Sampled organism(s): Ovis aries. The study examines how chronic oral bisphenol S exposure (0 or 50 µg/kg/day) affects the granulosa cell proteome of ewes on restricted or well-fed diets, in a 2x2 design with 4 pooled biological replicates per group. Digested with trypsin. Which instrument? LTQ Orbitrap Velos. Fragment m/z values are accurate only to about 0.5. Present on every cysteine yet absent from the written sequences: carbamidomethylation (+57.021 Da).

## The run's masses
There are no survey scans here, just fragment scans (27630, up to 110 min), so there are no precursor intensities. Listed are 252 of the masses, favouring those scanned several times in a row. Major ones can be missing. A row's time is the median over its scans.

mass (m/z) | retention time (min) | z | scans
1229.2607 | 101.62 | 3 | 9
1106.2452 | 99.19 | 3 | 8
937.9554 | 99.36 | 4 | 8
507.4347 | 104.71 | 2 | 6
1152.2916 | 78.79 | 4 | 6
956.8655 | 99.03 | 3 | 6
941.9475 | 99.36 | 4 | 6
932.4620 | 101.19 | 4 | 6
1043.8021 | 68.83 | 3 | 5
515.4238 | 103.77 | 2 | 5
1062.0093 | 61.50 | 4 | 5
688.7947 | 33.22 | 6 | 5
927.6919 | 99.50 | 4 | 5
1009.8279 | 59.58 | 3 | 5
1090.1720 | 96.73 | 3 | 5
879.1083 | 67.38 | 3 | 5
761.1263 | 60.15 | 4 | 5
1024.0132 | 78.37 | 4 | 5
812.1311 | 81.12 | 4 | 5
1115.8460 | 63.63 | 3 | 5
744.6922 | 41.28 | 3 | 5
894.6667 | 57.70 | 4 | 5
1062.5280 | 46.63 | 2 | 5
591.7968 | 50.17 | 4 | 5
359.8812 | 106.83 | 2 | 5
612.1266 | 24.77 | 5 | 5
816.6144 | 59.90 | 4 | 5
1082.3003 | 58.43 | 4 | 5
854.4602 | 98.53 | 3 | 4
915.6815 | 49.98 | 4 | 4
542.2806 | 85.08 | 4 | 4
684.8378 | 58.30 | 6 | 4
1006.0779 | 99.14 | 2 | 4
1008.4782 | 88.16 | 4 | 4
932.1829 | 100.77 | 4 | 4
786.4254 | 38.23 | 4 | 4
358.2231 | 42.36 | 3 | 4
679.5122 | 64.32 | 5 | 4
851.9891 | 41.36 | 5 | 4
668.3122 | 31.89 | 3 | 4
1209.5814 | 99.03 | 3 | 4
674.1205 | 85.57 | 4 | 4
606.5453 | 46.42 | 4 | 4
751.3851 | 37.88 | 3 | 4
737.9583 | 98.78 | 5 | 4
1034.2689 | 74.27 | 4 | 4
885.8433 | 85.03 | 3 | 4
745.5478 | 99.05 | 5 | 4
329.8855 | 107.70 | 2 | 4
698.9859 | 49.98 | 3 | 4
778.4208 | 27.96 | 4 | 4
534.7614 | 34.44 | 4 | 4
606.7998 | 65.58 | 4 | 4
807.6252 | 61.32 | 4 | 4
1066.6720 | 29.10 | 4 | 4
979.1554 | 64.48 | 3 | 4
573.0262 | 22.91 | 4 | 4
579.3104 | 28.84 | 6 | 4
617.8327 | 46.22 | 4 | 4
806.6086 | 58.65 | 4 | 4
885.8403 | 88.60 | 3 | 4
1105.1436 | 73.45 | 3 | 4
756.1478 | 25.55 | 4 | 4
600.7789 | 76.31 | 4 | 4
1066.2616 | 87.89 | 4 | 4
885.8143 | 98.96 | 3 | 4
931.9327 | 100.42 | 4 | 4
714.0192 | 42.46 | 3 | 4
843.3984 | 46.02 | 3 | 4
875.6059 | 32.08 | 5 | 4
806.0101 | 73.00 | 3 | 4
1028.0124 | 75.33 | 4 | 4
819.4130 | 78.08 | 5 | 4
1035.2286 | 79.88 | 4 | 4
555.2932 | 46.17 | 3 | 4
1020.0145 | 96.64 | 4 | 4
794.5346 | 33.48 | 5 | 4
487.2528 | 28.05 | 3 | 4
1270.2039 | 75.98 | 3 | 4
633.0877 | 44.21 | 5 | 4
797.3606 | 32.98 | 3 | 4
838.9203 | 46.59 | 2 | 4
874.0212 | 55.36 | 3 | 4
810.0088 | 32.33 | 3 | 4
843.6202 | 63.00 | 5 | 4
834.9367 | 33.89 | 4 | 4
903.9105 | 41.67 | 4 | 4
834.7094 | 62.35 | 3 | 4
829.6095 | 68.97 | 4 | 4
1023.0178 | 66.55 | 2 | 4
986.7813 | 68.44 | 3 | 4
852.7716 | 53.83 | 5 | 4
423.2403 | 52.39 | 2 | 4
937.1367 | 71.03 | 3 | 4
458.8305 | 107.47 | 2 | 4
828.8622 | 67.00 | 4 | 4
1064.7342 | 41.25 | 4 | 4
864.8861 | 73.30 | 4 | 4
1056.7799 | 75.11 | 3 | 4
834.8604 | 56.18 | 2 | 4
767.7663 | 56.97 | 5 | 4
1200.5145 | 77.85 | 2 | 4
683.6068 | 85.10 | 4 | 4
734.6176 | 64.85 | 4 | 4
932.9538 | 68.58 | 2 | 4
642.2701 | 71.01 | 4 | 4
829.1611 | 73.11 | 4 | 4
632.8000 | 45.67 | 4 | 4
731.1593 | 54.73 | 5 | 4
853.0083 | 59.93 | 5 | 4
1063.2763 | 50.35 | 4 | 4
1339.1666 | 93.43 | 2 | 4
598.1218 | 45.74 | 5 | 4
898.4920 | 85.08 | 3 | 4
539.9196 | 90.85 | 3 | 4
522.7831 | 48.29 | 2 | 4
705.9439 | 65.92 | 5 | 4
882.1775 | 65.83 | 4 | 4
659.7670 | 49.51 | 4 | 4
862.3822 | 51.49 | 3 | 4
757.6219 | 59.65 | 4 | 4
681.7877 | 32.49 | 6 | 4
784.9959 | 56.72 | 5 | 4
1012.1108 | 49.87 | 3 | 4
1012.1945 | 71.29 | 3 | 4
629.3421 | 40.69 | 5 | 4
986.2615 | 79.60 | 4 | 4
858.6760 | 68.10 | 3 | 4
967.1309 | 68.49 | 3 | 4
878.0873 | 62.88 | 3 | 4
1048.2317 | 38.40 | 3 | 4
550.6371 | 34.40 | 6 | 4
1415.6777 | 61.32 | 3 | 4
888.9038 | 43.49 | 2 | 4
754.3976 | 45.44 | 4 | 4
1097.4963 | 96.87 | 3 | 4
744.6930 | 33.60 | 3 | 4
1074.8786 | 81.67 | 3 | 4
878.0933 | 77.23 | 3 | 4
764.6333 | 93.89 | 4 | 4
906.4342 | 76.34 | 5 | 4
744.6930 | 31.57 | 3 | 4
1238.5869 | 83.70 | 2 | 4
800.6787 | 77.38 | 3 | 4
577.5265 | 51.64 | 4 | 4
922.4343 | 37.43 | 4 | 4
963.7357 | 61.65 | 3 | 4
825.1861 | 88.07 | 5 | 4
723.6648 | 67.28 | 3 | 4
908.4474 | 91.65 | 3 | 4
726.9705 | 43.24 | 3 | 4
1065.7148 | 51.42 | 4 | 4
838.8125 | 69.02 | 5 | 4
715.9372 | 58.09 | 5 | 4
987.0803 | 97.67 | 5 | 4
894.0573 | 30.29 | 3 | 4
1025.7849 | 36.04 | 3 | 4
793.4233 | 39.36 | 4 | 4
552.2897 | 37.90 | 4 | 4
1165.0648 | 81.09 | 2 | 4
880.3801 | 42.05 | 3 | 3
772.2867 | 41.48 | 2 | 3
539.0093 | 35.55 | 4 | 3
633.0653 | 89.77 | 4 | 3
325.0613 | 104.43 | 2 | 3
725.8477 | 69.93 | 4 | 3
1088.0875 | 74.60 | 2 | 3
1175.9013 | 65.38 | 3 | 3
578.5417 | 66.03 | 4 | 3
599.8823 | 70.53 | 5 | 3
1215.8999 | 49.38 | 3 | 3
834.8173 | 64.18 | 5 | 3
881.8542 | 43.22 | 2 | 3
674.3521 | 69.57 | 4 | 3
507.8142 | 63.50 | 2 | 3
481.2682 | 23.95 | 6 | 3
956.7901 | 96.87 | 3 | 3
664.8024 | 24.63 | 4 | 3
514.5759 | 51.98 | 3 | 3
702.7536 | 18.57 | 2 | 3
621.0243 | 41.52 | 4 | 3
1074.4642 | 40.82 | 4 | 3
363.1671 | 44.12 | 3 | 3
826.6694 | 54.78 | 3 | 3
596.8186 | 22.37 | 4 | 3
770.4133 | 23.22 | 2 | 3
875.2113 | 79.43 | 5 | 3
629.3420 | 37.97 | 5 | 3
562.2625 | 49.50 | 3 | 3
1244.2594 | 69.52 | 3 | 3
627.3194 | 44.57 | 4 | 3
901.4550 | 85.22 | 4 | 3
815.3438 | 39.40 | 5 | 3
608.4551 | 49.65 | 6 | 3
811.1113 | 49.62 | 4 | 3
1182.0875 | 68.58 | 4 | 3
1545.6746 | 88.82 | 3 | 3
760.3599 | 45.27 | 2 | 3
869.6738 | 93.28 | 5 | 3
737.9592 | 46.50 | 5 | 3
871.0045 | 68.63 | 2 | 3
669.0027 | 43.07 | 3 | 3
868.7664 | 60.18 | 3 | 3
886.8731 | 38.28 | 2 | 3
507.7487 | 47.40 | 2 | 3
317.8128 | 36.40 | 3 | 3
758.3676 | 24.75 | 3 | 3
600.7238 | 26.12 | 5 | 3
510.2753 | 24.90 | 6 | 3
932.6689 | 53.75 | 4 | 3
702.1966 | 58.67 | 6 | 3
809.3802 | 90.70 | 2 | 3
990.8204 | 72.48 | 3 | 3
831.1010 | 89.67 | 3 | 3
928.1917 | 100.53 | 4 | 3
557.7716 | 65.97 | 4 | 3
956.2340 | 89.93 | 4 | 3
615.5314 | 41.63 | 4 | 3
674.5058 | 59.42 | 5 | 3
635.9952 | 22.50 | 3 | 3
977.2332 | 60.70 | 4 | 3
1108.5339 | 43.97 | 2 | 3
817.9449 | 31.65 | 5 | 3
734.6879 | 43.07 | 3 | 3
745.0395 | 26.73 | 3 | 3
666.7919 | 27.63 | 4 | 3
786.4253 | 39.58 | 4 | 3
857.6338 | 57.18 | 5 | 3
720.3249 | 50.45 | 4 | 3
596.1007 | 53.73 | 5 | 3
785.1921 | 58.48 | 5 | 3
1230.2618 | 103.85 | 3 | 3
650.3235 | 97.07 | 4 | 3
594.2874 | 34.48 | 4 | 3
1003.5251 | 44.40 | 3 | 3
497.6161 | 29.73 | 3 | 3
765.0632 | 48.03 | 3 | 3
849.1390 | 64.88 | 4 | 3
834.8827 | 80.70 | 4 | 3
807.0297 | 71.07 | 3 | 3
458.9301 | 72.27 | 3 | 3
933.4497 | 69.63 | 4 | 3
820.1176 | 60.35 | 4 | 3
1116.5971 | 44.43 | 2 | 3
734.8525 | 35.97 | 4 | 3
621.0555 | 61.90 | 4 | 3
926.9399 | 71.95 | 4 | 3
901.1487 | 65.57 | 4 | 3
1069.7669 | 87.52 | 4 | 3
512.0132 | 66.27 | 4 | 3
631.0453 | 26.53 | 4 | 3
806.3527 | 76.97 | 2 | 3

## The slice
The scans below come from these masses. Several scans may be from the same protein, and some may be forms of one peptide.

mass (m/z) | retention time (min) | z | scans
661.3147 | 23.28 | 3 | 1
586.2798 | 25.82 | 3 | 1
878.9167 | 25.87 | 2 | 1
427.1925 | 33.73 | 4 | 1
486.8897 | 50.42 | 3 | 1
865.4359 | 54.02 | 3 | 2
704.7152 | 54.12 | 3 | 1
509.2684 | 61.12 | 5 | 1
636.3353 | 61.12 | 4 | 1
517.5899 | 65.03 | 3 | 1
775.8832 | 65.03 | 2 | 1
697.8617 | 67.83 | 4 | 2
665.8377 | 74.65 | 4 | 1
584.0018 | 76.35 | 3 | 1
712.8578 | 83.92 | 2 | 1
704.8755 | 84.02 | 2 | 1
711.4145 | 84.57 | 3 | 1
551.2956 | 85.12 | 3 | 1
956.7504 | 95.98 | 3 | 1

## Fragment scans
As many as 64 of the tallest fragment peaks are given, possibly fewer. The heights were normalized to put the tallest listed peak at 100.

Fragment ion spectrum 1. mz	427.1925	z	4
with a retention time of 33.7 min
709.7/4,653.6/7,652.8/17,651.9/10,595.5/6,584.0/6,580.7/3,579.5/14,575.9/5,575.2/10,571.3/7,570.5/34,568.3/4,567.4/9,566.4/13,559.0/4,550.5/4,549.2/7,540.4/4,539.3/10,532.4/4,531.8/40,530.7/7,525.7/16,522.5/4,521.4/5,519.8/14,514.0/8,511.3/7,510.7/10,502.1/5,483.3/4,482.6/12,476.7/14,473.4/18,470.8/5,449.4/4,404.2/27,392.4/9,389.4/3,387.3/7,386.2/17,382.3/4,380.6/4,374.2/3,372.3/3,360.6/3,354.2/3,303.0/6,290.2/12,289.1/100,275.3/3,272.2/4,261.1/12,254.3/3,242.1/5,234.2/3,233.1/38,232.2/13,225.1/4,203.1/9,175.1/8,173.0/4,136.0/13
Fragment matches: 175.1 -> y1 +R, 232.2 -> y2 +G, 289.1 -> y3 +G, 404.2 -> y4 +D, 482.6 -> y13+++, 531.8 -> y14+++ +F, 261.1 -> b2 +IF, 389.4 -> b3 +Q, 570.5 -> b10++, 651.9 -> b11++ +Y, 272.2 -> y3-NH3, 386.2 -> y4-H2O, 549.2 -> y5-H2O, 233.1 -> a2, 136.0 -> immonium Y
Putative IDs: {"IFQKGESPVDYDGGR plus a calcium ion in place of two protons (+37.947 Da), site not determined": "90%"}
Source protein: Protein disulfide-isomerase A6 (PDIA6, A0A6P3YI89)

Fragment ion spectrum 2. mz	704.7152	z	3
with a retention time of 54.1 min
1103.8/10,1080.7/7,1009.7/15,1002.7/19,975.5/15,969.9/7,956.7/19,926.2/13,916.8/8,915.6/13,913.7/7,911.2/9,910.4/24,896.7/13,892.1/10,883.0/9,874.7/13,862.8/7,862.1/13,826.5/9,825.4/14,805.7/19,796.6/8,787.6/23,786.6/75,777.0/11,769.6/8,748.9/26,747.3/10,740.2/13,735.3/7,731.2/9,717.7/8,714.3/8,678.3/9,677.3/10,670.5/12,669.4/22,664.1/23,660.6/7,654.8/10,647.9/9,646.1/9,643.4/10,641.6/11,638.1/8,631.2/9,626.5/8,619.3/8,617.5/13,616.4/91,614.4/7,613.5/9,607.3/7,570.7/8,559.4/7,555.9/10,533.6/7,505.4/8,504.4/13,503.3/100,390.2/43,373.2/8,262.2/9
Fragment matches: 262.2 -> y2 +SR, 390.2 -> y3 +Q, 503.3 -> y4 +L, 616.4 -> y5 +L, 786.6 -> y7 +VA, 915.6 -> y8 +E, 1002.7 -> y9 +S, 1103.8 -> y10 +T, 777.0 -> y14++, 892.1 -> y16++ +TE, 956.7 -> y17++ +E, 638.1 -> y17+++, 1009.7 -> b9, 555.9 -> b10++ +T, 664.1 -> b12++ +SE, 748.9 -> b14++ +VA, 805.7 -> b15++ +L, 862.1 -> b16++ +L, 926.2 -> b17++ +Q, 969.9 -> b18++ +S, 373.2 -> y3-NH3, 769.6 -> y7-NH3, 740.2 -> b14-H2O++, 796.6 -> b15-H2O++, 669.4 -> a6 or y6-H2O, 504.4 -> y4 13C, 617.5 -> y5 13C, 787.6 -> y7 13C, 916.8 -> y8 13C
Putative IDs: {"SLETEHKALTSEVALLQSR": "99%"}
Source protein: Ribophorin I (RPN1, A0AC11BZ03)

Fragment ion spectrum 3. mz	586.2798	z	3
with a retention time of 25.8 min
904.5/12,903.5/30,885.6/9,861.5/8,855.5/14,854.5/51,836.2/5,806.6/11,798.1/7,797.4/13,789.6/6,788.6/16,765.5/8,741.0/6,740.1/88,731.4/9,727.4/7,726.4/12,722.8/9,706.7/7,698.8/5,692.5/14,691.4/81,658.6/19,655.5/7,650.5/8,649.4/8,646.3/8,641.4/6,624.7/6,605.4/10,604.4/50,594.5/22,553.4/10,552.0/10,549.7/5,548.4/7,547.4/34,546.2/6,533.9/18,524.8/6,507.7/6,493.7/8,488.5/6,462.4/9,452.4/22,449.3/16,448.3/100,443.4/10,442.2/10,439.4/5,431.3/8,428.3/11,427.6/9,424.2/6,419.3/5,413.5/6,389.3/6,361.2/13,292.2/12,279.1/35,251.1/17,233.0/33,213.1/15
Fragment matches: 361.2 -> y3 +SVR, 448.3 -> y4 +S, 547.4 -> y5 +V, 604.4 -> y6 +G, 691.4 -> y7 +S, 806.6 -> y8 +D, 903.5 -> y9 +P, 452.4 -> y9++, 594.5 -> y11++ +RQ, 658.6 -> y12++ +Q, 740.1 -> y13++ +Y, 797.4 -> y14++ +D, 279.1 -> b2 +YD, 442.2 -> b3 +Y, 726.4 -> b5 +QR, 854.5 -> b6 +Q, 533.9 -> b8++ +PD, 655.5 -> b11++ +SGV, 698.8 -> b12++ +S, 649.4 -> y12-H2O++, 424.2 -> b3-H2O, 524.8 -> b8-H2O++, 646.3 -> b11-H2O++, 251.1 -> a2, 449.3 -> y4 13C, 548.4 -> y5 13C, 605.4 -> y6 13C, 692.5 -> y7 13C, 727.4 -> b5 13C, 855.5 -> b6 13C, 904.5 -> y9 13C
Putative IDs: {"YDYQRQPDSGVSSVR": "99%"}
Source protein: Ribophorin I (RPN1, A0AC11BZ03)

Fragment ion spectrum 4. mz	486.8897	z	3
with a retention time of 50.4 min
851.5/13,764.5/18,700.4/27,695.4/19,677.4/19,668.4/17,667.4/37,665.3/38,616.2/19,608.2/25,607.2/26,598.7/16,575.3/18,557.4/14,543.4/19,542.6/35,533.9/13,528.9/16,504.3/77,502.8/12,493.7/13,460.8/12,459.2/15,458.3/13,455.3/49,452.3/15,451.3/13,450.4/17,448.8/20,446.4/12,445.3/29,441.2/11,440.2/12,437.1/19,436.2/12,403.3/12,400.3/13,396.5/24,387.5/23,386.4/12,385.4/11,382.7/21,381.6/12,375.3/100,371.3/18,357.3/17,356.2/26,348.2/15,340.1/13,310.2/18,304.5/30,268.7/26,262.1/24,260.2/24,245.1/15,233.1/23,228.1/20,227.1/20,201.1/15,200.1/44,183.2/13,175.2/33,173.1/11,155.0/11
Fragment matches: 175.2 -> y1 +R, 262.1 -> y2 +S, 375.3 -> y3 +I, 504.3 -> y4 +E, 667.4 -> y5 +Y, 764.5 -> y6 +P, 382.7 -> y6++, 851.5 -> y7 +S, 502.8 -> y8++ +D(ca), 228.1 -> b2 +NI, 356.2 -> b3 +Q, 455.3 -> b4 +V, 695.4 -> b6 +D(ca)S, 348.2 -> b6++, 542.6 -> b9++ +PYE, 245.1 -> y2-NH3, 200.1 -> a2, 668.4 -> y5 13C
Putative IDs: {"NIQVDSPYEISR with a calcium ion in place of two protons (+37.947 Da); the site is not settled": "90%"}
Source protein: Ribophorin I (RPN1, A0AC11BZ03)

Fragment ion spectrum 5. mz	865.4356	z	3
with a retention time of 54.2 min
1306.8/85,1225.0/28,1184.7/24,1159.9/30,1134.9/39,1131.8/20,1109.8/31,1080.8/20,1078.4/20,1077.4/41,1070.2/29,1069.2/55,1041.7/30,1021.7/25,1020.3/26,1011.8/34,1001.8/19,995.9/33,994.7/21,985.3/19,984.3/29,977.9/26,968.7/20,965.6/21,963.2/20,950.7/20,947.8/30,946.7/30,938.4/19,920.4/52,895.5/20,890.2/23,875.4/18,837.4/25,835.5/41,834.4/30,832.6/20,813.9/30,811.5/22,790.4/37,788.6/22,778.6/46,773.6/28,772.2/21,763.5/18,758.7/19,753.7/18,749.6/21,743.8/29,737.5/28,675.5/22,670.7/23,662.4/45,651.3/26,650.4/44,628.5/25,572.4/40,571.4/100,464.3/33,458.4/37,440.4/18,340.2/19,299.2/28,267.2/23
Fragment matches: -
Putative IDs: unknown

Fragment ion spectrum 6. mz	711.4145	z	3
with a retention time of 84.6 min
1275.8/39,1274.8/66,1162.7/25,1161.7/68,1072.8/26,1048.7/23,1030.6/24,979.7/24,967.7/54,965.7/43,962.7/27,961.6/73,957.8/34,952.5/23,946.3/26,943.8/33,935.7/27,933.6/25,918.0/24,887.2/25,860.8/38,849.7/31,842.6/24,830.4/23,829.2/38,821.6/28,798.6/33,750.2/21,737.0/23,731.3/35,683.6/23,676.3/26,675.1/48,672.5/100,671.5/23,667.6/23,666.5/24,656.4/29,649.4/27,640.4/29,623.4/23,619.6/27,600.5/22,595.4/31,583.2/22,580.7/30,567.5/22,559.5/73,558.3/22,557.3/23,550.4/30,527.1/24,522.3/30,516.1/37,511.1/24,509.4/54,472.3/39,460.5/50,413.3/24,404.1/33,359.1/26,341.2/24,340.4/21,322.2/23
Fragment matches: 359.1 -> y3 +LVK, 472.3 -> y4 +L, 559.5 -> y5 +S, 672.5 -> y6 +I, 842.6 -> y8 +GL, 957.8 -> y9 +D, 1072.8 -> y10 +D, 860.8 -> y16++, 967.7 -> y18++ +DV, 413.3 -> b4, 557.3 -> b6 +GS, 798.6 -> b8 +KI, 961.6 -> b9 +Y, 731.3 -> b14++, 962.7 -> b9 13C
Putative IDs: {"VVDVGSKIYVDDGLISLLVK": "99%"}
Source protein: Pyruvate kinase M1/2 (PKM, A0AC11ATU8)

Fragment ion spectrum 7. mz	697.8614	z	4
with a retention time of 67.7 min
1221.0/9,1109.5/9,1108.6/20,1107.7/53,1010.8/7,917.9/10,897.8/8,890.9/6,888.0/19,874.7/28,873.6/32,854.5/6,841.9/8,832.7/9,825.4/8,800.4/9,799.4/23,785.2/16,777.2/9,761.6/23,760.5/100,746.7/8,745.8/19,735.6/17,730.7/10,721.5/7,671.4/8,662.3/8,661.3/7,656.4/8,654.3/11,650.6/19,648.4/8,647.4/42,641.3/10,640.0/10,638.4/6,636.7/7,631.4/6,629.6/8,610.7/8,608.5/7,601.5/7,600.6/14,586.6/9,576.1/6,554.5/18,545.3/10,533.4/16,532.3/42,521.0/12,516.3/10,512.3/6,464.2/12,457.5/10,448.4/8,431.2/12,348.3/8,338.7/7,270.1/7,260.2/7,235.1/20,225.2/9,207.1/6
Fragment matches: -
Putative IDs: unassigned

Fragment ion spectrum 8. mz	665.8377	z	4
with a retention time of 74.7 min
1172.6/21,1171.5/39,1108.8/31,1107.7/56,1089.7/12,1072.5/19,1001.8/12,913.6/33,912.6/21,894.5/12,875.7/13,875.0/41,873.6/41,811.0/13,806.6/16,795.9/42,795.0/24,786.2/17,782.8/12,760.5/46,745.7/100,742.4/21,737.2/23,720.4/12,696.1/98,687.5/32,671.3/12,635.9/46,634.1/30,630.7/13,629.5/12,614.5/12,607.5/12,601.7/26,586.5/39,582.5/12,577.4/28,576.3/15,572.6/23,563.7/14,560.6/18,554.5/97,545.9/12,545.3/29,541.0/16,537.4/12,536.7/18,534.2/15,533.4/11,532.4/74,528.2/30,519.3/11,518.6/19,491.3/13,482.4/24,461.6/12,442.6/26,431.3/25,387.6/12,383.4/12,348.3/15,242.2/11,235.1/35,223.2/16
Fragment matches: 431.3 -> y5, 532.4 -> y6 +T, 760.5 -> y8 +LD, 873.6 -> y9 +I, 1107.7 -> y11 +PH, 554.5 -> y11++, 696.1 -> y14++ +AVL, 745.7 -> y15++ +V, 795.0 -> y16++ +V, 875.0 -> y17++ +C, 534.2 -> b4, 671.3 -> b5 +H, 912.6 -> b7 +QL, 1072.5 -> b8 +C, 1171.5 -> b9 +V, 586.5 -> b9++, 635.9 -> b10++ +V, 1089.7 -> y11-H2O, 894.5 -> b15++ or b7-H2O, 533.4 -> y6 13C, 1108.8 -> y11 13C, 1172.6 -> b9 13C
Putative IDs: {"TCE(me)EHQLCVVAVLPHILDTGAAGR": "45%", "TCEE(me)HQLCVVAVLPHILDTGAAGR": "45%"}
The site of the modification is ambiguous.
Source protein: Protein disulfide-isomerase A6 (PDIA6, A0A6P3YI89)

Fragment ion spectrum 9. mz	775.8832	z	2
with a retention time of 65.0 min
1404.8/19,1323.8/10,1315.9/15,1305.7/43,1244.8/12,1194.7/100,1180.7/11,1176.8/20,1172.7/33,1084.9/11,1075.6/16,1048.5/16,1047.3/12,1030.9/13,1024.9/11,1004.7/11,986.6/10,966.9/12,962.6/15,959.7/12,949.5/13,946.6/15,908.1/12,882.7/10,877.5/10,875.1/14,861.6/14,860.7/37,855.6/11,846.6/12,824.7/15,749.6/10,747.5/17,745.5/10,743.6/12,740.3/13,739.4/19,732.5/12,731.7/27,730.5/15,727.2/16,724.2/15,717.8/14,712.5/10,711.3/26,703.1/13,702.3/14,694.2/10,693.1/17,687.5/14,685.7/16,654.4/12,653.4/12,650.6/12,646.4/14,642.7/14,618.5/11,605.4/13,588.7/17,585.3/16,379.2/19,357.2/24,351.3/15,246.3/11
Fragment matches: 246.3 -> y2 +VK, 618.5 -> y6, 946.6 -> y9 +WAA, 1172.7 -> y11 +PE, 1323.8 -> y12 +E(na), 379.2 -> b3 +NLE(na), 605.4 -> b5 +PE, 1004.7 -> b9, 1176.8 -> b11 +AT, 1305.7 -> b12 +E, 1404.8 -> b13 +V, 357.2 -> y3-H2O, 986.6 -> b9-H2O, 351.3 -> a3, 1075.6 -> y10 or b10
Putative IDs: {"NLEPEWAAAATEVK, carrying a sodium ion in place of a proton (+21.982 Da) at an undetermined site": "90%"}
Source protein: Protein disulfide-isomerase A6 (PDIA6, A0A6P3YI89)

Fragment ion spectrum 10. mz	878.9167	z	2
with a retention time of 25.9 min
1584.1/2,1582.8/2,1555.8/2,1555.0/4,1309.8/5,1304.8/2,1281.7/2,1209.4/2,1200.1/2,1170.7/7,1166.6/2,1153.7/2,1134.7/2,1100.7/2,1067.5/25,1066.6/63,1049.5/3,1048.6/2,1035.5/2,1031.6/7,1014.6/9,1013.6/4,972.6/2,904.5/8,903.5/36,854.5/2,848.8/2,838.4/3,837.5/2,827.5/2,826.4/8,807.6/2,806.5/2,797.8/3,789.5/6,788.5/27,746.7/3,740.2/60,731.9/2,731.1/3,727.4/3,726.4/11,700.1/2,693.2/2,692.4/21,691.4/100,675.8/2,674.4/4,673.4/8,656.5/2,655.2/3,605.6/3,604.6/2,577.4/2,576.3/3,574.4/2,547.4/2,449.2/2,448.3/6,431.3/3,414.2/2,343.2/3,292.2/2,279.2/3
Same neutral mass as scan 3, in a different charge state and at about the same time. The peaks in common include that scan's b6, y4, y5, y6, y7, y8, y9 and y13++.
Fragment matches: 448.3 -> y4, 547.4 -> y5 +V, 604.6 -> y6 +G, 691.4 -> y7 +S, 806.5 -> y8 +D, 903.5 -> y9 +P, 1031.6 -> y10 +Q, 740.2 -> y13++ +YQR, 279.2 -> b2 +YD, 726.4 -> b5 +YQR, 854.5 -> b6 +Q, 1066.6 -> b8 +PD, 1153.7 -> b9 +S, 1309.8 -> b11 +GV, 1582.8 -> b14 +SSV, 343.2 -> y3-H2O, 431.3 -> y4-NH3, 673.4 -> y7-H2O, 1013.6 -> y10-H2O, 1014.6 -> y10-NH3, 1170.7 -> y11-NH3, 731.1 -> y13-H2O++, 837.5 -> b6-NH3, 1048.6 -> b8-H2O, 1049.5 -> b8-NH3, 414.2 -> a3, 826.4 -> a6, 788.5 -> y8-H2O or y14-H2O++, 692.4 -> y7 13C, 727.4 -> b5 13C, 807.6 -> y8 13C, 904.5 -> y9 13C, 1067.5 -> b8 13C
Putative IDs: {"YDYQRQPDSGVSSVR": "99%"}
Source protein: Ribophorin I (RPN1, A0AC11BZ03)

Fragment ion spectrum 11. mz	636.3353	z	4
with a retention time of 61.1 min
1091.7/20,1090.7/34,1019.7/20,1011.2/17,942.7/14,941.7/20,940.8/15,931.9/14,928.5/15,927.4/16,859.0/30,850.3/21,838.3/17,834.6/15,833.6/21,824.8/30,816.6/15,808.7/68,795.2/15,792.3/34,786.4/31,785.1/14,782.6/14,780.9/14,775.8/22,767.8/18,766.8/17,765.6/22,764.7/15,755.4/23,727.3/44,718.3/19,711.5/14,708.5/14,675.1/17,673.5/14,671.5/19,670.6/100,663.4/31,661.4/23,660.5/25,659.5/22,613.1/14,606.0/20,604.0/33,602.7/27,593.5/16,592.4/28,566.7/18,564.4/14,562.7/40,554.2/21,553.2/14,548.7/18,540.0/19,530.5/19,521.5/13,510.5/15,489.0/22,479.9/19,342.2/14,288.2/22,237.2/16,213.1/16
Fragment matches: 489.0 -> y9++, 562.7 -> y10++ +F, 613.1 -> y11++ +T, 670.6 -> y12++ +D, 727.3 -> y13++ +L, 808.7 -> y14++ +Y, 859.0 -> y15++ +T, 940.8 -> y16++ +Y, 792.3 -> y20+++, 663.4 -> b6, 927.4 -> b8 +YT, 1090.7 -> b9 +Y, 604.0 -> y11-H2O++, 1091.7 -> b9 13C
Putative IDs: {"APDELHYTYLDTFGRPVIVAHK": "99%"}
Source protein: Ribophorin I (RPN1, A0AC11BZ03)

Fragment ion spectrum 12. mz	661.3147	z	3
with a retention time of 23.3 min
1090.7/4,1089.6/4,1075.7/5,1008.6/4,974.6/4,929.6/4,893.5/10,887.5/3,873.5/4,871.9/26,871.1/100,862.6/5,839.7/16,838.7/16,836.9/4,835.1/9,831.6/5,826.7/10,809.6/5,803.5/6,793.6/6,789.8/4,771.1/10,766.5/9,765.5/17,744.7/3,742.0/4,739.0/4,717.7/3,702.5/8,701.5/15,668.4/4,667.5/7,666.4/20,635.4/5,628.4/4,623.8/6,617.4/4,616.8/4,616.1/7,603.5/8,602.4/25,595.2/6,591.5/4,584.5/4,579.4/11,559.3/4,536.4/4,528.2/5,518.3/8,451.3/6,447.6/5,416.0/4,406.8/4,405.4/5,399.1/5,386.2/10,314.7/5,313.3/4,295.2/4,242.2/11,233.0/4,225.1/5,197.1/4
Fragment matches: 579.4 -> y4, 666.4 -> y5 +S, 765.5 -> y6 +V, 893.5 -> y7 +K, 1008.6 -> y8 +D, 771.1 -> y13++, 871.1 -> y15++ +AE, 242.2 -> b2 +LK, 313.3 -> b3 +A, 701.5 -> b7, 974.6 -> b9 +LC, 1089.6 -> b10 +D, 667.5 -> y5 13C, 766.5 -> y6 13C
Putative IDs: {"LKAEGSDLCDKVSEM(ox)QR": "99%"}
Source protein: Ribophorin I (RPN1, A0AC11BZ03)

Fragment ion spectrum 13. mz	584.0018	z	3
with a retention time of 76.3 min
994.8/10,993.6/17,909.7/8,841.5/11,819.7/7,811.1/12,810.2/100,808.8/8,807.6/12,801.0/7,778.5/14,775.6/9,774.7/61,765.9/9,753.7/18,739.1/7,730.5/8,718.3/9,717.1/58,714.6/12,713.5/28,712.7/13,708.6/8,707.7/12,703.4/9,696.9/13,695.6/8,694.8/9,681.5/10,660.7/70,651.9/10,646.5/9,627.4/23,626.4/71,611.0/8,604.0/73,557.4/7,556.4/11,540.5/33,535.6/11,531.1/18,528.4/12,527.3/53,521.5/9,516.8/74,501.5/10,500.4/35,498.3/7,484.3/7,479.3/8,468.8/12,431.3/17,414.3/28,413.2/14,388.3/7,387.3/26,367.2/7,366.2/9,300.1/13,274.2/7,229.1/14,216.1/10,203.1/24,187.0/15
Fragment matches: 203.1 -> y2 +AL, 431.3 -> y4 +LD, 681.5 -> y6 +HI, 909.7 -> y8 +ID, 414.3 -> b3 +RQE, 527.3 -> b4 +L, 626.4 -> b5 +V, 713.5 -> b6 +S, 841.5 -> b7 +K, 535.6 -> b9++ +ID, 604.0 -> b10++ +H, 660.7 -> b11++ +I, 717.1 -> b12++ +L, 774.7 -> b13++ +D, 516.8 -> b13+++, 810.2 -> b14++ +A, 540.5 -> b14+++, 778.5 -> y7-H2O, 468.8 -> b8-H2O++, 801.0 -> b14-H2O++, 528.4 -> b4 13C, 627.4 -> b5 13C, 714.6 -> b6 13C
Putative IDs: {"RQELVSKIDHILDAL": "99%"}
Source protein: Ribophorin I (RPN1, A0AC11BZ03)

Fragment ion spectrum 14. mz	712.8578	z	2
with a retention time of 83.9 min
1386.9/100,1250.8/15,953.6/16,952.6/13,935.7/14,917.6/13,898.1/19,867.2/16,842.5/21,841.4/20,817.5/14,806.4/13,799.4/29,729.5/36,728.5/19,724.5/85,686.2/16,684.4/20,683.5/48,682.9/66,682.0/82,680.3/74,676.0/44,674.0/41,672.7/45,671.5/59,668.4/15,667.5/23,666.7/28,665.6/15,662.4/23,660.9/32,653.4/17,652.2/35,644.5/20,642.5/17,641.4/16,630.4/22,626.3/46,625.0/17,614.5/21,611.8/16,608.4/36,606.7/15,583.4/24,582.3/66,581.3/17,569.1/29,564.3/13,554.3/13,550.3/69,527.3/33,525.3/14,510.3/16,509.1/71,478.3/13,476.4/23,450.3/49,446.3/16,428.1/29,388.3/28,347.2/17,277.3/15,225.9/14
Fragment matches: 446.3 -> y4, 630.4 -> y6 +AL, 953.6 -> y9 +VD(ca)A, 662.4 -> y13++, 724.5 -> b7, 1250.8 -> b13, 428.1 -> y4-H2O or y8++
Putative IDs: {"TGEAIVDAALSALR + a calcium ion in place of two protons (+37.947 Da) (site open)": "40%"}
Source protein: Protein disulfide-isomerase A6 (PDIA6, A0A6P3YI89), if the peptide is right

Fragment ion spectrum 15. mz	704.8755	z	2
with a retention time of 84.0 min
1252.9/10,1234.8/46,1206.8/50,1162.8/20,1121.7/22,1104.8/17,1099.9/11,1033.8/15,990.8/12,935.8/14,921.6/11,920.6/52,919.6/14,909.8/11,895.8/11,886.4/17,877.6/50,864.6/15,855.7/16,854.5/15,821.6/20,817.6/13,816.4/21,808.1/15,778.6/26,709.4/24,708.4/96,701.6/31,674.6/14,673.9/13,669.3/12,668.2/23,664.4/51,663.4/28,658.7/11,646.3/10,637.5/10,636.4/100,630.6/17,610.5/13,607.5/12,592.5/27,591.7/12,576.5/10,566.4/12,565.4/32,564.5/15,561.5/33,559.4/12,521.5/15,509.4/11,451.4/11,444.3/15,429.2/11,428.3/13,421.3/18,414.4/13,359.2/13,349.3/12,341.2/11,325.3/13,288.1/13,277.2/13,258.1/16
Fragment matches: 559.4 -> y5, 630.6 -> y6 +A, 701.6 -> y7 +A, 561.5 -> y11++, 288.1 -> b3 +TGE, 708.4 -> b7, 1234.8 -> b13, 920.6 -> y9-NH3, 1033.8 -> y10-NH3, 341.2 -> b4-H2O, 359.2 -> b4 or y3, 1121.7 -> b12 or y11, 709.4 -> b7 13C, 921.6 -> y9-NH3 13C
Putative IDs: {"TGEAIVDAALSALR plus a sodium ion in place of a proton (+21.982 Da), site not determined": "90%"}
Source protein: Protein disulfide-isomerase A6 (PDIA6, A0A6P3YI89)

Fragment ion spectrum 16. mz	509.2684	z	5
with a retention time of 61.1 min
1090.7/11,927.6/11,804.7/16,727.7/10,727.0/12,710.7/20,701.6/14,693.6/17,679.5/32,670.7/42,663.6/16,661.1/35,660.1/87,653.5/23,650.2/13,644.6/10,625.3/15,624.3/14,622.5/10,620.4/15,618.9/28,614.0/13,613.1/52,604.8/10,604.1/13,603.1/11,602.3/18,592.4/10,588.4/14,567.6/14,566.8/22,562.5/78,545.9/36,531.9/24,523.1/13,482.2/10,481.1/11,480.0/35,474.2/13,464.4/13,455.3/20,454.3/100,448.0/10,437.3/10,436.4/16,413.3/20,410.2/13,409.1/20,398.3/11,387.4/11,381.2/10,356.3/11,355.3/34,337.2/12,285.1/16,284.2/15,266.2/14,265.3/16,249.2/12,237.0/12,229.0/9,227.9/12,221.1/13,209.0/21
Same neutral mass as scan 11, in a different charge state and at about the same time. Recurring here: that scan's b8, b9, y10++, y11++, y12++ and y13++.
Fragment matches: 355.3 -> y3 +AHK, 454.3 -> y4 +V, 227.9 -> y4++, 562.5 -> y10++, 613.1 -> y11++ +T, 670.7 -> y12++ +D, 727.0 -> y13++ +L, 413.3 -> b4, 927.6 -> b8, 464.4 -> b8++, 1090.7 -> b9 +Y, 545.9 -> b9++, 660.1 -> b11++ +LD, 710.7 -> b12++ +T, 337.2 -> y3-H2O, 436.4 -> y4-H2O, 701.6 -> b12-H2O++, 284.2 -> y2 or b3, 356.3 -> y3 13C, 455.3 -> y4 13C
Putative IDs: {"APDELHYTYLDTFGRPVIVAHK": "99%"}
Source protein: Ribophorin I (RPN1, A0AC11BZ03)

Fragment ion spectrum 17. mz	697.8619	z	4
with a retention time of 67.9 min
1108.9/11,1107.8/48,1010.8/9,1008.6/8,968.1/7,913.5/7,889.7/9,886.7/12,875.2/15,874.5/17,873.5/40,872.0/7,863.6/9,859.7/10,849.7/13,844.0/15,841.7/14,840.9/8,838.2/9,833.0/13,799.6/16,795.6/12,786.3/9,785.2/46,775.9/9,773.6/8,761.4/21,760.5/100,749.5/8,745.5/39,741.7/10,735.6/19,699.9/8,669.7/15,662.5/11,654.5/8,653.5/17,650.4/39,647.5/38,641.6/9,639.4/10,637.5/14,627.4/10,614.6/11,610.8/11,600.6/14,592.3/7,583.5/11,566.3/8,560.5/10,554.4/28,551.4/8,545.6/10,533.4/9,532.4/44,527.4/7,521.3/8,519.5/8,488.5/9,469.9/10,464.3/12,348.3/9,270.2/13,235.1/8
Fragment matches: 532.4 -> y6, 647.5 -> y7 +D, 760.5 -> y8 +L, 873.5 -> y9 +I, 1010.8 -> y10 +H, 1107.8 -> y11 +P, 554.4 -> y11++, 745.5 -> y15++, 875.2 -> y17++ +CV, 662.5 -> b5, 799.6 -> b6 +H, 650.4 -> b10++, 699.9 -> b11++ +V, 735.6 -> b12++ +A, 785.2 -> b13++ +V, 841.7 -> b14++ +L, 761.4 -> y8 13C, 874.5 -> y9 13C, 1108.9 -> y11 13C
Putative IDs: {"KTCE(me)EHQLCVVAVLPHILDTGAAGR": "35%", "KTCEE(me)HQLCVVAVLPHILDTGAAGR": "30%", "K(me)TCEEHQLCVVAVLPHILDTGAAGR": "25%"}
The site of the modification is ambiguous.
Source protein: Protein disulfide-isomerase A6 (PDIA6, A0A6P3YI89)

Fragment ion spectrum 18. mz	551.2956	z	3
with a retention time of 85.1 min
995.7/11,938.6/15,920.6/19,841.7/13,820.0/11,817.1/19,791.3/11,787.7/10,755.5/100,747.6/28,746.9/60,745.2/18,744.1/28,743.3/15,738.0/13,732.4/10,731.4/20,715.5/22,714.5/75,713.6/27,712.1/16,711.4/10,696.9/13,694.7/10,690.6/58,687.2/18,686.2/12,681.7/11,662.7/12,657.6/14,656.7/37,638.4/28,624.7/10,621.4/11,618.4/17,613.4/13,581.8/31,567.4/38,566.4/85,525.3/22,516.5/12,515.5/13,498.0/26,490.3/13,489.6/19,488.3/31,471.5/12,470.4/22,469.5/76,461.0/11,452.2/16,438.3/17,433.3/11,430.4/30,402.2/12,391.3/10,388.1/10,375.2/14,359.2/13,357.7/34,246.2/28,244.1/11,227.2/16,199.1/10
Fragment matches: 246.2 -> y2 +AR, 375.2 -> y3 +E, 488.3 -> y4 +L, 714.5 -> y6 +PE, 357.7 -> y6++, 433.3 -> y7++ +E(na), 525.3 -> y9++ +AL, 581.8 -> y10++ +L, 638.4 -> y11++ +L, 712.1 -> y12++ +F, 755.5 -> y13++ +S, 791.3 -> y14++ +A, 490.3 -> b5, 787.7 -> b8 +LAL, 938.6 -> b9 +E(na), 359.2 -> b4-H2O, 461.0 -> b9-H2O++, 715.5 -> y6 13C
Putative IDs: {"AASFLLALEPELEAR with a sodium ion in place of a proton (+21.982 Da); the site is not settled": "90%"}
Source protein: Ribophorin I (RPN1, A0AC11BZ03)

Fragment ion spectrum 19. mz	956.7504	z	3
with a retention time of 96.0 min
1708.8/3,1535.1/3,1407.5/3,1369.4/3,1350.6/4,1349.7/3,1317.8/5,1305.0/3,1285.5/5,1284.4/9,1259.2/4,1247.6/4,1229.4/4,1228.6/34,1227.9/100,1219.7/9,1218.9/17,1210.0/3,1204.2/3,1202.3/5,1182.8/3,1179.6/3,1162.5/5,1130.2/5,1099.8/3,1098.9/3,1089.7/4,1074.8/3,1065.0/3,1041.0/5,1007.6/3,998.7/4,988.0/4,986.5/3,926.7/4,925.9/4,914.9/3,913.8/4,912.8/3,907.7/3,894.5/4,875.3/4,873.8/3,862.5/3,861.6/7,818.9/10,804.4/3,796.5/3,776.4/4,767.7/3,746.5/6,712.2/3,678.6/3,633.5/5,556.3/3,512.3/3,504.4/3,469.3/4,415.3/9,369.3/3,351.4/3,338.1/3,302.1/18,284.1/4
Fragment matches: 504.4 -> y4, 633.5 -> y5 +E, 746.5 -> y6 +L, 861.6 -> y7 +D, 1089.7 -> y9 +LD, 1317.8 -> y11 +VE, 1007.6 -> y17++, 1227.9 -> y21++, 1284.4 -> y22++ +L, 302.1 -> b3 +DGE, 415.3 -> b4 +L, 512.3 -> b5 +P, 1369.4 -> b24++, 1218.9 -> y21-H2O++, 862.5 -> y7 13C
Putative IDs: {"DGELPVEDDIDLSDVELDDLEKDEL with a calcium ion in place of two protons (+37.947 Da) (unlocalised)": "90%"}
Source protein: Protein disulfide-isomerase A6 (PDIA6, A0A6P3YI89)

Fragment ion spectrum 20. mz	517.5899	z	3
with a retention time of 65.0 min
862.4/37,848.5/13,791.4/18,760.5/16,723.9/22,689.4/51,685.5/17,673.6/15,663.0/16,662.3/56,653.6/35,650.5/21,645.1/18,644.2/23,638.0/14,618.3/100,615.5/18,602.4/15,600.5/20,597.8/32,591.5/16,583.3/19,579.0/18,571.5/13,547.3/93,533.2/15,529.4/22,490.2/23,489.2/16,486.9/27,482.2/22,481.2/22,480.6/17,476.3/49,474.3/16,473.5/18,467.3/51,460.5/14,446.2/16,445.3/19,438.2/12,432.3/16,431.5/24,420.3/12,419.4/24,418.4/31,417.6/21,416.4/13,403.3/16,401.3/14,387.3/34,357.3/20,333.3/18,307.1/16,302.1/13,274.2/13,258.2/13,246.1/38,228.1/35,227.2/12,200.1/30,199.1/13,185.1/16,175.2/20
Fragment matches: 246.1 -> y2 +VK, 476.3 -> y4 +TE, 547.3 -> y5 +A, 274.2 -> y5++, 618.3 -> y6 +A, 689.4 -> y7 +A, 760.5 -> y8 +A, 597.8 -> y11++ +PE(na)W, 662.3 -> y12++ +E, 228.1 -> b2 +NL, 862.4 -> b7, 467.3 -> b8++ +A, 653.6 -> b12++, 200.1 -> a2, 357.3 -> b3 or y3-H2O, 529.4 -> b10-H2O++ or y5-H2O
Putative IDs: {"NLEPEWAAAATEVK and a sodium ion in place of a proton (+21.982 Da), position not fixed by the fragments": "90%"}
Source protein: Protein disulfide-isomerase A6 (PDIA6, A0A6P3YI89)

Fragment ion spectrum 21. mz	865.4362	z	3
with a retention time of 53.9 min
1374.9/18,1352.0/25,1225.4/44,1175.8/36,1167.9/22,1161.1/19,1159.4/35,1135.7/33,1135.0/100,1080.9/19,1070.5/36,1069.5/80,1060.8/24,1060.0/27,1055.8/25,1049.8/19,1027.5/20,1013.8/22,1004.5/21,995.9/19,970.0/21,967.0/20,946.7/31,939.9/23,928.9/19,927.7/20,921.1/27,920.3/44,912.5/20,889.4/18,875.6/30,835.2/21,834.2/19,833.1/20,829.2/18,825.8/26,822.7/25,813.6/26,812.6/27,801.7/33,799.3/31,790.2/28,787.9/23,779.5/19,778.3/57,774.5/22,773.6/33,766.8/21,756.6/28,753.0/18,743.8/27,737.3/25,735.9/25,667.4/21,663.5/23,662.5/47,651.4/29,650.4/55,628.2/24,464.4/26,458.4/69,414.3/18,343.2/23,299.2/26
Fragment matches: -
Putative IDs: no peptide assigned

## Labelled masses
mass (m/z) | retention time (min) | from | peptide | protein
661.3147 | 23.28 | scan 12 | LKAEGSDLCDKVSEM(ox)QR | RPN1
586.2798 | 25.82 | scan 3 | YDYQRQPDSGVSSVR | RPN1
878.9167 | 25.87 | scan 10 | YDYQRQPDSGVSSVR | RPN1
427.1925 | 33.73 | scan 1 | IFQKGESPVDYDGGR and a calcium ion in place of two protons (+37.947 Da), position not fixed by the fragments | PDIA6
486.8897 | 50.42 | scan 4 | NIQVDSPYEISR and a calcium ion in place of two protons (+37.947 Da), position not fixed by the fragments | RPN1
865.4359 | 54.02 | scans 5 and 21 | not assigned | -
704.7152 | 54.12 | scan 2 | SLETEHKALTSEVALLQSR | RPN1
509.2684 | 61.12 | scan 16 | APDELHYTYLDTFGRPVIVAHK | RPN1
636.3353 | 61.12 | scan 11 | APDELHYTYLDTFGRPVIVAHK | RPN1
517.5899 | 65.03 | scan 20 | NLEPEWAAAATEVK + a sodium ion in place of a proton (+21.982 Da) (site open) | PDIA6
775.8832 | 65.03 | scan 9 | NLEPEWAAAATEVK, carrying a sodium ion in place of a proton (+21.982 Da) at an undetermined site | PDIA6
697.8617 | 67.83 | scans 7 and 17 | KTCE(me)EHQLCVVAVLPHILDTGAAGR (site uncertain) | PDIA6
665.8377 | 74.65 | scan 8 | TCE(me)EHQLCVVAVLPHILDTGAAGR (site uncertain) | PDIA6
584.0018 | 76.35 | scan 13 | RQELVSKIDHILDAL | RPN1
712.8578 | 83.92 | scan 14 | TGEAIVDAALSALR + a calcium ion in place of two protons (+37.947 Da) (site open) (only a guess) | PDIA6, if the peptide is right
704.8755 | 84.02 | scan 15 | TGEAIVDAALSALR and a sodium ion in place of a proton (+21.982 Da), position not fixed by the fragments | PDIA6
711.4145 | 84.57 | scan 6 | VVDVGSKIYVDDGLISLLVK | PKM
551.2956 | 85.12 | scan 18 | AASFLLALEPELEAR plus a sodium ion in place of a proton (+21.982 Da), site not determined | RPN1
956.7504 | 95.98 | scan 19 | DGELPVEDDIDLSDVELDDLEKDEL with a calcium ion in place of two protons (+37.947 Da); the site is not settled | PDIA6

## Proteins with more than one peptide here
- Scans 1, 8, 9, 15, 17, 19 and 20: 6 peptides of Protein disulfide-isomerase A6 (PDIA6, A0A6P3YI89). These scans cover residues 119-132, 195-208, 242-256, 289-313 and 416-440 of its 440 residues. Scan 14 may belong here too.
- Scans 2, 3, 4, 10, 11, 12, 13, 16 and 18: 7 peptides of Ribophorin I (RPN1, A0AC11BZ03). These scans cover residues 254-268, 452-466, 568-601, 706-741 and 781-795 of its 795 residues.